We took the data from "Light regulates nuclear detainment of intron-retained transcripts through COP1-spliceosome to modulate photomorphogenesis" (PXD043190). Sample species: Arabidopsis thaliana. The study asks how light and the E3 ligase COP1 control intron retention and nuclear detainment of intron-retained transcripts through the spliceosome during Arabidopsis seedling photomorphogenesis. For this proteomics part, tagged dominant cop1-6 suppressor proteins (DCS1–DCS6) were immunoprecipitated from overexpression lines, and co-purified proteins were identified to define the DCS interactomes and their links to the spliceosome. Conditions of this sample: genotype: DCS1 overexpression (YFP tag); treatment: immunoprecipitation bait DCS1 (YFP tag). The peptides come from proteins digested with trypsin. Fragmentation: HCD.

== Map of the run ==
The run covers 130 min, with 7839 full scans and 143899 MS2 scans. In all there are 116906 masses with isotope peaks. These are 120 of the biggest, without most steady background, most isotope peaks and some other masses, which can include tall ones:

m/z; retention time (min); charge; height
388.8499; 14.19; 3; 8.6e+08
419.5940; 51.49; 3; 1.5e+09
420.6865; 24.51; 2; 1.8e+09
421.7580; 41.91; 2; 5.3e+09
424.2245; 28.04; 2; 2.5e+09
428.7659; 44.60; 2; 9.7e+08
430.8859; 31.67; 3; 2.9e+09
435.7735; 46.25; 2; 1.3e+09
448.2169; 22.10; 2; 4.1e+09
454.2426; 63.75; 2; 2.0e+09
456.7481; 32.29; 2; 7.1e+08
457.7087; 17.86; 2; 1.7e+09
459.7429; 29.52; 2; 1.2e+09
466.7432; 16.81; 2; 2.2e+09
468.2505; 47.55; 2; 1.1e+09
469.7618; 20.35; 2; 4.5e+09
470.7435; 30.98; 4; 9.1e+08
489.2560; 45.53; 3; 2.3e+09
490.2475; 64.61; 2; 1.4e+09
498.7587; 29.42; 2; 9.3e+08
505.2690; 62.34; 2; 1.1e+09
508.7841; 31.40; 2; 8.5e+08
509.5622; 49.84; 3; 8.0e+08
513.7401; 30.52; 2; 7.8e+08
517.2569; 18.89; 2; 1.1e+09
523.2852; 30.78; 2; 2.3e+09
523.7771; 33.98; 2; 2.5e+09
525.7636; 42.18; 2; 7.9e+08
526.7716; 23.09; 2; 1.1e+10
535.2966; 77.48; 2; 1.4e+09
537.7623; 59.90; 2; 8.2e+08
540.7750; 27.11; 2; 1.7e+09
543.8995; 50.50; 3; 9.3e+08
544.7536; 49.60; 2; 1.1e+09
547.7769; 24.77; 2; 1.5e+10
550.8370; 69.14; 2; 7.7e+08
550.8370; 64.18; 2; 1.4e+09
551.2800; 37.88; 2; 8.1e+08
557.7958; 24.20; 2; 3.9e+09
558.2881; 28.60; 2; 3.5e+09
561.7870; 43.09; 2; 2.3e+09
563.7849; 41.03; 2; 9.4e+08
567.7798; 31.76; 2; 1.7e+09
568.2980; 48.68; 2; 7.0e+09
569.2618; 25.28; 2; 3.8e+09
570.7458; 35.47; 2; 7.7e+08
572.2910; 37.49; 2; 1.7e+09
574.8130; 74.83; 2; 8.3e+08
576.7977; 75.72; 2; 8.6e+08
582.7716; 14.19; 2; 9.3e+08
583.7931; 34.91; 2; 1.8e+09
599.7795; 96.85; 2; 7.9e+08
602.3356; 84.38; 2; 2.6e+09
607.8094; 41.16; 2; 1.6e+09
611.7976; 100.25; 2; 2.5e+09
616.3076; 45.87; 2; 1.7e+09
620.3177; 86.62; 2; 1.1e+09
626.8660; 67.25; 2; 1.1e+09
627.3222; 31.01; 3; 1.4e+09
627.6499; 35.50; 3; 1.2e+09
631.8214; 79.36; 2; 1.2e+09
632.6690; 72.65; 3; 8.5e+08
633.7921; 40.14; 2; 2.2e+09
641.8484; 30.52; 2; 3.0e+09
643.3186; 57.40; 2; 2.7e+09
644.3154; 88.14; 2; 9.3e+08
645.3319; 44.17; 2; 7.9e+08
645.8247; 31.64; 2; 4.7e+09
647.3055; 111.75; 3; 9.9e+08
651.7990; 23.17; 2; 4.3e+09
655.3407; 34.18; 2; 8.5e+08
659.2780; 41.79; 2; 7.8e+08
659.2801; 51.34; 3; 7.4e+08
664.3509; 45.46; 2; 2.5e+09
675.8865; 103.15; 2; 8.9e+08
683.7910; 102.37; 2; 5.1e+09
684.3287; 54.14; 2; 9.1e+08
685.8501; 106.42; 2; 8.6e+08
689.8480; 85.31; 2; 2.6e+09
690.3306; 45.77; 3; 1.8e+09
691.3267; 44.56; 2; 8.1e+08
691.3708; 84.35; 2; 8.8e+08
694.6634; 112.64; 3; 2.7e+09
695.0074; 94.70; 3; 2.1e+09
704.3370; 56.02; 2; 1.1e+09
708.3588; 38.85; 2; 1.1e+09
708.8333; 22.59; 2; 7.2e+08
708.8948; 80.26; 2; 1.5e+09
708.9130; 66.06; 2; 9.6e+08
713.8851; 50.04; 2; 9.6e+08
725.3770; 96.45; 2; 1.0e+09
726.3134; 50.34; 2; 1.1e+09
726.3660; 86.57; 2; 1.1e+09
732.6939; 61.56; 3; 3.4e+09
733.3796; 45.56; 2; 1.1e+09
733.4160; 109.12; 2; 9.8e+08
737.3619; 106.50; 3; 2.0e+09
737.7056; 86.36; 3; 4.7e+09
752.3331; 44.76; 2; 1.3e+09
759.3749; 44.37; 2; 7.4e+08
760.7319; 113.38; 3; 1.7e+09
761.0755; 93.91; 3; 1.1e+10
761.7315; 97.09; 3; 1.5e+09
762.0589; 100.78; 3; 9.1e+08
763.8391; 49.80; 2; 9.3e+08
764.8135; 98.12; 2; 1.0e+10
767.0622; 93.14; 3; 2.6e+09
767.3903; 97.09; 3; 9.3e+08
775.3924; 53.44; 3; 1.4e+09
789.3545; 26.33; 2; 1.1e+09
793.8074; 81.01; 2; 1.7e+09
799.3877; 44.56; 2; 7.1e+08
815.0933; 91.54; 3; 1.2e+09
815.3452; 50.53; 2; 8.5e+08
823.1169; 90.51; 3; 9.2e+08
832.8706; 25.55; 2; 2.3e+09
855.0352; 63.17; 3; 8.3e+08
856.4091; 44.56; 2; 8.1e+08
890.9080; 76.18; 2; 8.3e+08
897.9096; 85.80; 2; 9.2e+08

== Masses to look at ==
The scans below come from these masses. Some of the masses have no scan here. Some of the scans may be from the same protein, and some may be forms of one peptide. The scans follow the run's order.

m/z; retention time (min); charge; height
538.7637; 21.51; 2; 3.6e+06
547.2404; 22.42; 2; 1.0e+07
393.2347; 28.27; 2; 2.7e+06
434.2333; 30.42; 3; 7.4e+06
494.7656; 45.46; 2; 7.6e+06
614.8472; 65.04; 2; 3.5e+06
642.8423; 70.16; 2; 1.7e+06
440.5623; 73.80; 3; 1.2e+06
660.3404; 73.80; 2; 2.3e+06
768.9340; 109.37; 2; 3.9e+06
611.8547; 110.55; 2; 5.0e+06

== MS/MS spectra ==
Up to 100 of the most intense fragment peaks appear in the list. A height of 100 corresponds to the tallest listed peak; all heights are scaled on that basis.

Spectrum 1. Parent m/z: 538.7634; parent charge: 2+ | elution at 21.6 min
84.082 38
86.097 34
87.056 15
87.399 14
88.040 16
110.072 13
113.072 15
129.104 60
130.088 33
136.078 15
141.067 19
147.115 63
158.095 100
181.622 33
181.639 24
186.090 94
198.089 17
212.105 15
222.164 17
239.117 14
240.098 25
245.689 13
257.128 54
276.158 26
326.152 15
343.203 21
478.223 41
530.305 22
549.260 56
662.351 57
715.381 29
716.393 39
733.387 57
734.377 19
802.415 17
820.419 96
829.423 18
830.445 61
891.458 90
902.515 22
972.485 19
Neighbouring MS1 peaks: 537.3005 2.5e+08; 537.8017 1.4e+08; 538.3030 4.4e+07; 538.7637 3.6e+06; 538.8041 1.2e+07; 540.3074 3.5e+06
What it could be:
#1 NAASAIASDEK (99%)
Protein: Molybdate-anion transporter (At1g64650, Q0WQ33)
Interpreted peaks: 84.08 [Imm-K-NH3] | 86.10 [Imm-L/I] | 87.06 [a1] | 88.04 [Imm-D] | 129.10 [y1-H2O] | 130.09 [y1-NH3] | 147.12 [y1] | 158.10 [a2] | 186.09 [b2] | 239.12 [b3-H2O] | 240.10 [b3-NH3] | 257.13 [b3] | 276.16 [y2] | 326.15 [b4-H2O] | 343.20 [internal ASAI] | 478.22 [y4] | 549.26 [y5] | 662.35 [y6] | 715.38 [y7-H2O] | 733.39 [y7] | 802.42 [y8-H2O] | 820.42 [y8] | 891.46 [y9]

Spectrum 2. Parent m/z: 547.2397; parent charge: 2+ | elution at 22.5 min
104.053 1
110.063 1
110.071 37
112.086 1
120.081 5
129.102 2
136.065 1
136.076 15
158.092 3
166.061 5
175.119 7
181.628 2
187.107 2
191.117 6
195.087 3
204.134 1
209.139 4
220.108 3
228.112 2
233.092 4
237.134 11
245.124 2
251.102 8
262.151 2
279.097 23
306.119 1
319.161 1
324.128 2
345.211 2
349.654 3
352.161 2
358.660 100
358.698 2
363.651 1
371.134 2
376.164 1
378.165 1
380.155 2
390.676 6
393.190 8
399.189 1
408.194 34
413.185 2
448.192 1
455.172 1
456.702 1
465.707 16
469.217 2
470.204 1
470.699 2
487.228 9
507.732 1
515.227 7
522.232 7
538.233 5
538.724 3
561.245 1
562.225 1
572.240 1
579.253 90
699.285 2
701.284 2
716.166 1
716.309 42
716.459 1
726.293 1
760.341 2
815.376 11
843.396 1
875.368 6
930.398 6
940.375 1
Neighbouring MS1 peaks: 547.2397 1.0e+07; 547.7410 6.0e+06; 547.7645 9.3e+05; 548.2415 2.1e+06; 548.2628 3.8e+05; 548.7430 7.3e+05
What it could be:
#1 YDVHGEMSR (99%)
Protein: hypothetical protein (AT9943_LOCUS17567, A0A7G2F3G0)
Interpreted peaks: 104.05 [Imm-M] | 110.07 [Imm-H] | 112.09 [Imm-R-NH3] | 136.08 [Imm-Y] | 158.09 [y1-NH3] | 175.12 [y1] | 195.09 [internal HG] | 209.14 [internal VH-CO] | 237.13 [internal VH] | 245.12 [y2-NH3] | 251.10 [a2] | 262.15 [y2] | 279.10 [b2] | 306.12 [internal HGE-H2O] | 324.13 [internal HGE] | 349.65 [y6-H2O++] | 352.16 [internal DVH] | 358.66 [y6++] | 376.16 [y3-NH3] | 378.17 [b3] | 393.19 [y3] | 399.19 [y7-H2O++] | 408.19 [y7++] | 455.17 [internal HGEM] | 456.70 [y8-H2O++] | 465.71 [y8++] | 487.23 [a4] | 515.23 [b4] | 522.23 [y4] | 538.23 [p-H2O++] | 538.72 [p-NH3++] | 561.25 [y5-H2O] | 562.23 [y5-NH3] | 572.24 [b5] | 579.25 [y5] | 699.29 [y6-NH3] | 701.28 [b6] | 716.31 [y6] | 815.38 [y7] | 930.40 [y8]

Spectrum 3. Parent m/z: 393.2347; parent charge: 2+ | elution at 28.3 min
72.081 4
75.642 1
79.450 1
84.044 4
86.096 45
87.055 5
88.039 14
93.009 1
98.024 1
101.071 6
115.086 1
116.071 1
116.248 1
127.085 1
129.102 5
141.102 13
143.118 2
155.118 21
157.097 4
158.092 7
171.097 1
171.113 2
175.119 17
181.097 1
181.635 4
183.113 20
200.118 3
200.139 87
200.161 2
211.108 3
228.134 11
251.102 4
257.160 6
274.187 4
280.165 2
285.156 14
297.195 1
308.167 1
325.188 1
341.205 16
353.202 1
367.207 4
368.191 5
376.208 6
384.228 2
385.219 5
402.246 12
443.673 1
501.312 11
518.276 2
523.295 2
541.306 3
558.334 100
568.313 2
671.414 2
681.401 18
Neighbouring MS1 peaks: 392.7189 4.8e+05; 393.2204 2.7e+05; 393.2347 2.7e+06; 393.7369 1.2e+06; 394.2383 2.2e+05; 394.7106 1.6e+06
What it could be:
#1 NIGVQVR (99%)
Protein: Thiol protease aleurain-like (At3g45310, Q8RWQ9)
Interpreted peaks: 72.08 [Imm-V] | 84.04 [Imm-Q-NH3] | 86.10 [Imm-L/I] | 87.06 [a1] | 101.07 [Imm-Q] | 129.10 [internal GV-CO] | 143.12 [internal IG-CO] | 157.10 [internal GV] | 158.09 [y1-NH3] | 171.11 [internal IG] | 175.12 [y1] | 200.14 [a2] | 211.11 [b2-NH3] | 228.13 [b2] | 257.16 [a3] | 274.19 [y2] | 285.16 [b3] | 384.23 [b4] | 385.22 [y3-NH3] | 402.25 [y3] | 501.31 [y4] | 541.31 [y5-NH3] | 558.33 [y5] | 671.41 [y6]

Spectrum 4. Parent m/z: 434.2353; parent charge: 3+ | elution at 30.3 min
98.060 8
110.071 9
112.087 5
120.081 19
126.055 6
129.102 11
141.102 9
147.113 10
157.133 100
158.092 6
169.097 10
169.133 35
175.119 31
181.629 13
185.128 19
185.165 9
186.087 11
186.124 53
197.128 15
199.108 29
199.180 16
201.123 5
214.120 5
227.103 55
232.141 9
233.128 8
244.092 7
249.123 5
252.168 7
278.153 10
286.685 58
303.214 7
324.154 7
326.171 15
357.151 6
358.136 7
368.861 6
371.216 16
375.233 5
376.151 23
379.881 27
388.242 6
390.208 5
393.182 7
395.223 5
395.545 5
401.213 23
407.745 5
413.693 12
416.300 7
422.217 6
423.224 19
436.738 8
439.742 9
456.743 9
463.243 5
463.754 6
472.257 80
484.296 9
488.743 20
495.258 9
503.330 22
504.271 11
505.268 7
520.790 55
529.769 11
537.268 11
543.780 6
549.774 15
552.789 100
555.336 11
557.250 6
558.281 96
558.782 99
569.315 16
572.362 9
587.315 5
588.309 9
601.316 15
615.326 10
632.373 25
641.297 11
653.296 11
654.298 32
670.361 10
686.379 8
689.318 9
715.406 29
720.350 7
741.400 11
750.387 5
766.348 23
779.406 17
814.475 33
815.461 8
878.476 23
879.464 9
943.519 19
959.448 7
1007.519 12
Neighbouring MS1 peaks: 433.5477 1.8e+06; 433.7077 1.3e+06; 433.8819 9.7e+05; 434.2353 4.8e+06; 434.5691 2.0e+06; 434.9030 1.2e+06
What it could be:
#1 VPPEVM[+15.9949]ESIRK (99%)
Protein: hypothetical protein (AT9943_LOCUS17567, A0A7G2F3G0)
Interpreted peaks: 112.09 [Imm-R-NH3] | 129.10 [y1-H2O] | 147.11 [y1] | 169.13 [a2] | 197.13 [b2] | 252.17 [y4++] | 303.21 [y2] | 368.86 [y9+++] | 390.21 [y6++] | 401.21 [y10+++] | 407.75 [y7-CH4SO++] | 416.30 [y3] | 423.22 [b4] | 439.74 [y7++] | 495.26 [y8-H2O++] | 503.33 [y4] | 520.79 [y9-CH4SO++] | 543.78 [y9-H2O++] | 552.79 [y9++] | 569.32 [y10-CH4SO++] | 601.32 [y10++] | 632.37 [y5] | 715.41 [y6-CH4SO] | 779.41 [y6] | 814.48 [y7-CH4SO] | 878.48 [y7] | 943.52 [y8-CH4SO] | 1007.52 [y8]

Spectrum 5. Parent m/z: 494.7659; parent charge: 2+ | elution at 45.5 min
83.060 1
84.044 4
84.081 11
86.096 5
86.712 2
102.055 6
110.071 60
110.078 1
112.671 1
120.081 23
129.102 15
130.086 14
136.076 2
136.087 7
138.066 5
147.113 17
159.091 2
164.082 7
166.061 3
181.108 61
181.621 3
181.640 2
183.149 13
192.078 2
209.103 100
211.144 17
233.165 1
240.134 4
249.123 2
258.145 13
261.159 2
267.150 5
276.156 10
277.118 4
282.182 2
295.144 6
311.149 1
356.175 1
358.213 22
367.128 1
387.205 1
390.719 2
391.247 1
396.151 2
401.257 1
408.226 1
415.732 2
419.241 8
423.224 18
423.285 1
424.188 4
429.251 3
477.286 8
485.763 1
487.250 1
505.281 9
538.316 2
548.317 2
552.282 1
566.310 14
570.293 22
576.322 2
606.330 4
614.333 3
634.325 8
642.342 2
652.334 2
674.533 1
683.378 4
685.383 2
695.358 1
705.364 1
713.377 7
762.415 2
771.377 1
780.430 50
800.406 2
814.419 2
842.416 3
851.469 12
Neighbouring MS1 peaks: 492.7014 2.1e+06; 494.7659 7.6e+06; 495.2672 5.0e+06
What it could be:
#1 HAPIFFEK (99%)
Protein: hypothetical protein (AT9943_LOCUS17567, A0A7G2F3G0)
Interpreted peaks: 84.04 [Imm-E-H2O] | 84.08 [Imm-K-NH3] | 86.10 [Imm-L/I] | 102.06 [Imm-E] | 110.07 [Imm-H] | 120.08 [Imm-F] | 129.10 [y1-H2O] | 130.09 [y1-NH3] | 147.11 [y1] | 181.11 [a2] | 183.15 [internal PI-CO] | 209.10 [b2] | 211.14 [internal PI] | 233.17 [internal IF-CO] | 249.12 [internal FE-CO] | 258.15 [y2-H2O] | 261.16 [internal IF] | 267.15 [internal FF-CO] | 276.16 [y2] | 277.12 [internal FE] | 282.18 [internal API] | 295.14 [internal FF] | 358.21 [internal PIF] | 390.72 [y6++] | 391.25 [a4] | 408.23 [internal IFF] | 419.24 [b4] | 423.22 [y3] | 424.19 [internal FFE] | 429.25 [internal APIF] | 485.76 [p-H2O++] | 505.28 [internal PIFF] | 538.32 [a5] | 552.28 [y4-H2O] | 566.31 [b5] | 570.29 [y4] | 634.33 [internal PIFFE] | 683.38 [y5] | 685.38 [a6] | 713.38 [b6] | 762.42 [y6-H2O] | 780.43 [y6] | 842.42 [b7] | 851.47 [y7]

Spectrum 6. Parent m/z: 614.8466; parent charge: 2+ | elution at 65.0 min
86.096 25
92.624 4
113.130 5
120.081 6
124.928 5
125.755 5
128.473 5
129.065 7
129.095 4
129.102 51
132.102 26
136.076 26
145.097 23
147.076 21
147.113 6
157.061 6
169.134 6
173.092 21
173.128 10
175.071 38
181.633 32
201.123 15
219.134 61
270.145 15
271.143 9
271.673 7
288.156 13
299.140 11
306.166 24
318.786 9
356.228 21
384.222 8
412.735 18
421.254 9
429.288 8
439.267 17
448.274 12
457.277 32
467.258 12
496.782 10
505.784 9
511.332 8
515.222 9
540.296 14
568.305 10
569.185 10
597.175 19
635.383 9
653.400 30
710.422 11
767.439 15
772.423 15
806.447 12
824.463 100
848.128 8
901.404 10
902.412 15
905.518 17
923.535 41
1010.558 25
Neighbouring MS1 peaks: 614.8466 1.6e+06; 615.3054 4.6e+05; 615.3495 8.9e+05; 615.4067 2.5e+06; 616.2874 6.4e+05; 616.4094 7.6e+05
What it could be:
#1 GGLKTPVGGGVSSL (99%)
Protein: hypothetical protein (AT9943_LOCUS17567, A0A7G2F3G0) (or a close relative)
Interpreted peaks: 86.10 [Imm-L/I] | 132.10 [y1] | 147.08 [internal SS-CO] | 157.06 [internal SS-H2O] | 175.07 [internal SS] | 201.12 [y2-H2O] | 219.13 [y2] | 288.16 [y3-H2O] | 306.17 [y3] | 356.23 [b4] | 384.22 [b9++] | 412.74 [b10++] | 439.27 [b5-H2O] | 457.28 [b5] | 467.26 [internal PVGGGV] | 496.78 [b12-H2O++] | 505.78 [b12++] | 540.30 [b13-H2O++] | 635.38 [b7-H2O] | 653.40 [b7] | 710.42 [b8] | 767.44 [b9] | 772.42 [y9] | 806.45 [b10-H2O] | 824.46 [b10] | 905.52 [b11-H2O] | 923.54 [b11] | 1010.56 [b12]

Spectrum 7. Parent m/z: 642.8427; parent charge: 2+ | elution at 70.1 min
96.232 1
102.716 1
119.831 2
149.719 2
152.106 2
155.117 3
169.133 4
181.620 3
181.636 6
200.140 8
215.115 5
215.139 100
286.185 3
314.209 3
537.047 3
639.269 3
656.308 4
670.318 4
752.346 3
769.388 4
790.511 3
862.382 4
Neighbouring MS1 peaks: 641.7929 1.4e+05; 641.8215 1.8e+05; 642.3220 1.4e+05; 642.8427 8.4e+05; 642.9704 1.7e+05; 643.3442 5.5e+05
What it could be:
#1 LAGQDANVTTVPV (85%)
Protein: hypothetical protein (AT9943_LOCUS17567, A0A7G2F3G0)
Interpreted peaks: 215.14 [y2] | 314.21 [y3] | 670.32 [b7] | 752.35 [b8-NH3] | 769.39 [b8]

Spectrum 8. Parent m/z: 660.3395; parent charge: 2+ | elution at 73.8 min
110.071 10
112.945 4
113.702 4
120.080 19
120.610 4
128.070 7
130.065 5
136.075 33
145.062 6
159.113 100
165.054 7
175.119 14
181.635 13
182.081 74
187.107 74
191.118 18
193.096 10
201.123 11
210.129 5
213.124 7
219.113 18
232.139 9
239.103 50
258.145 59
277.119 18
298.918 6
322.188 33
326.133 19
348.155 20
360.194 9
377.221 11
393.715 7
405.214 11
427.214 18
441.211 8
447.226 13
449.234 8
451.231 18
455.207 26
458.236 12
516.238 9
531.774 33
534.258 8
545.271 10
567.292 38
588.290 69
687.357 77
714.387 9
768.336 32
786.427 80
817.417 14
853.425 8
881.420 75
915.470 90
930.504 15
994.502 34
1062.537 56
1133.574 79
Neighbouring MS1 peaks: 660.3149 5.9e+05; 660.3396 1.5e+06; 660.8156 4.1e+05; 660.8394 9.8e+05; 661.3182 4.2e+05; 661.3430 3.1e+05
What it could be:
#1 SVAFEVVHEFR (99%)
Protein: Thiol protease aleurain-like (At3g45310, Q8RWQ9)
Interpreted peaks: 110.07 [Imm-H] | 120.08 [Imm-F] | 159.11 [a2] | 175.12 [y1] | 187.11 [b2] | 191.12 [internal AF-CO] | 219.11 [internal AF] | 258.15 [b3] | 277.12 [internal FE] | 322.19 [y2] | 348.16 [internal AFE] | 377.22 [a4] | 393.72 [y6++] | 405.21 [b4] | 447.23 [internal VAFE] | 449.23 [y7-H2O++] | 451.23 [y3] | 458.24 [y7++] | 531.77 [y8++] | 534.26 [b5] | 567.29 [y9++] | 588.29 [y4] | 687.36 [y5] | 714.39 [b7-H2O] | 786.43 [y6] | 915.47 [y7] | 1062.54 [y8] | 1133.57 [y9]

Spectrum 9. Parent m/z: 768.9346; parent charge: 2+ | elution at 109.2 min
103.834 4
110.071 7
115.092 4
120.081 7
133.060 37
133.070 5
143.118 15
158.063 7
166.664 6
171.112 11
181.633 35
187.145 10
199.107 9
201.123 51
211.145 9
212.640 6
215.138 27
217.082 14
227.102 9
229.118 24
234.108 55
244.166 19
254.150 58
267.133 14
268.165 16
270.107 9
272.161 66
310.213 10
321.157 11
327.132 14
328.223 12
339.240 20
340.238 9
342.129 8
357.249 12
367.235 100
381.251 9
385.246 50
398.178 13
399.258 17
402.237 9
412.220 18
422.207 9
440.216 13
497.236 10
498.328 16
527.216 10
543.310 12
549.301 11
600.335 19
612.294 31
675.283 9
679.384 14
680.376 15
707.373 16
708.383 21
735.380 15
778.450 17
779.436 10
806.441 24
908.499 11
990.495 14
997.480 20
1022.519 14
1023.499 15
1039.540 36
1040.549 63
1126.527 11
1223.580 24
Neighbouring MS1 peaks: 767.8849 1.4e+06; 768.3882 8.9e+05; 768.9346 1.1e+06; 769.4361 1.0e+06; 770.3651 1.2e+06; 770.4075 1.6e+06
What it could be:
#1 AVTLIPGDGIGPLVTN (99%)
Protein: hypothetical protein (AT9943_LOCUS17567, A0A7G2F3G0)
Interpreted peaks: 133.06 [y1] | 143.12 [a2] | 171.11 [b2] | 187.15 [internal TL-CO] | 201.12 [internal VT] | 211.15 [internal IP] | 215.14 [internal TL] | 217.08 [y2-NH3] | 234.11 [y2] | 244.17 [a3] | 254.15 [b3-H2O] | 268.17 [internal IPG] | 270.11 [internal PGD] | 272.16 [b3] | 310.21 [internal PLV] | 327.13 [internal PGDG] | 328.22 [internal TLI] | 357.25 [a4] | 367.24 [b4-H2O] | 381.25 [internal LIPG] | 385.25 [b4] | 440.22 [internal PGDGI] | 497.24 [internal PGDGIG] | 498.33 [b5] | 543.31 [y5] | 600.34 [y6] | 806.44 [b9-H2O] | 1022.52 [y11-NH3] | 1039.54 [y11]

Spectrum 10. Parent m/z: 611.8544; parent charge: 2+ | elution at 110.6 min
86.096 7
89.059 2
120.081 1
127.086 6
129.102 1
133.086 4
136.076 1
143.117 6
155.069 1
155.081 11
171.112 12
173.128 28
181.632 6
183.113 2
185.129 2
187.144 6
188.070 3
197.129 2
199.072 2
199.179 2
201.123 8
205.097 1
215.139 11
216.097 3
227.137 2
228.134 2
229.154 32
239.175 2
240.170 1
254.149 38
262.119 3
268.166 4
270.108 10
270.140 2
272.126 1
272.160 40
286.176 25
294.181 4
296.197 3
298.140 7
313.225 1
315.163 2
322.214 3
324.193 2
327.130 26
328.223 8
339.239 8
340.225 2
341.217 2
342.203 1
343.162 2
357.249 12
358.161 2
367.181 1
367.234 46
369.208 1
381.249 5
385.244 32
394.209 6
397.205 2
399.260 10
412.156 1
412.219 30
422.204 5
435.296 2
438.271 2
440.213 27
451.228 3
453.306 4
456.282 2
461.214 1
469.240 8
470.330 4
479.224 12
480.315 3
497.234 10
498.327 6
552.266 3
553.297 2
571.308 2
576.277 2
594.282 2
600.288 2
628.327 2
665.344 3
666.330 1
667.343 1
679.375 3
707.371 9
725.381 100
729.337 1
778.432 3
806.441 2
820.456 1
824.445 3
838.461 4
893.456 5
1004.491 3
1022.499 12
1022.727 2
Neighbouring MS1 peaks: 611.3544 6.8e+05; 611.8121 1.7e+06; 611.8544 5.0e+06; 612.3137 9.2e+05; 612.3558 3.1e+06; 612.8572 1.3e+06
Compared with scan 9, the neutral mass is about 314.16 Da lighter. Shared peaks include that scan's b2, b3, b4 and b5. Shifted by that mass: that scan's y5 to 229.15 (y2 here), y6 to 286.18 (y3 here), y11 to 725.38 (y8 here).
What it could be:
#1 AVTLIPGDGIGPL (99%)
Protein: hypothetical protein (AT9943_LOCUS17567, A0A7G2F3G0)
Interpreted peaks: 86.10 [Imm-L/I] | 127.09 [internal PG-CO] | 143.12 [a2] | 155.08 [internal PG] | 171.11 [b2] | 173.13 [internal VT-CO] | 183.11 [internal VT-H2O] | 187.14 [internal TL-CO] | 197.13 [internal TL-H2O] | 201.12 [internal VT] | 215.14 [internal TL] | 228.13 [internal GIG] | 229.15 [y2] | 254.15 [b3-H2O] | 268.17 [y3-H2O] | 270.11 [internal PGD] | 272.16 [b3] | 286.18 [y3] | 327.13 [internal PGDG] | 328.22 [internal TLI] | 343.16 [internal GDGI] | 357.25 [a4] | 367.23 [b4-H2O] | 381.25 [y4-H2O] | 385.24 [b4] | 399.26 [y4] | 440.21 [internal PGDGI] | 456.28 [y5] | 470.33 [a5] | 480.32 [b5-H2O] | 497.23 [internal PGDGIG] | 498.33 [b5] | 553.30 [y6-H2O] | 571.31 [y6] | 628.33 [y7] | 707.37 [y8-H2O] | 725.38 [y8] | 806.44 [b9-H2O] | 820.46 [y9-H2O] | 824.45 [b9] | 838.46 [y9]

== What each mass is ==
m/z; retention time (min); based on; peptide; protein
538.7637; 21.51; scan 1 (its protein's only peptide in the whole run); NAASAIASDEK; Molybdate-anion transporter (Q0WQ33) (rests on one peptide)
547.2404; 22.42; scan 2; YDVHGEMSR; hypothetical protein (A0A7G2F3G0)
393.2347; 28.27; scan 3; NIGVQVR; At3g45310
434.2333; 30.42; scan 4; VPPEVM[+15.9949]ESIRK; hypothetical protein (A0A7G2F3G0)
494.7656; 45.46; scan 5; HAPIFFEK; hypothetical protein (A0A7G2F3G0)
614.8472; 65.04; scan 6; GGLKTPVGGGVSSL; hypothetical protein (A0A7G2F3G0) (or a close relative)
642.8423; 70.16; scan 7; LAGQDANVTTVPV; hypothetical protein (A0A7G2F3G0)
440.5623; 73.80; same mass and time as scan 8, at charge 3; SVAFEVVHEFR; At3g45310
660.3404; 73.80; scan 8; SVAFEVVHEFR; At3g45310
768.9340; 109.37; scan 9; AVTLIPGDGIGPLVTN; hypothetical protein (A0A7G2F3G0)
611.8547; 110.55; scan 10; AVTLIPGDGIGPL; hypothetical protein (A0A7G2F3G0)

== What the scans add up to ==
- Scans 2, 4, 5, 6, 7, 9 and 10: 7 peptides of hypothetical protein (AT9943_LOCUS17567, A0A7G2F3G0). These scans cover residues 39-54, 64-91, 98-111 and 655-667 of its 752 residues. 1 of the peptides could also come from a close relative.
- Scans 3 and 8: 2 peptides of Thiol protease aleurain-like (At3g45310, Q8RWQ9). These scans cover residues 244-250 and 274-284 of its 358 residues.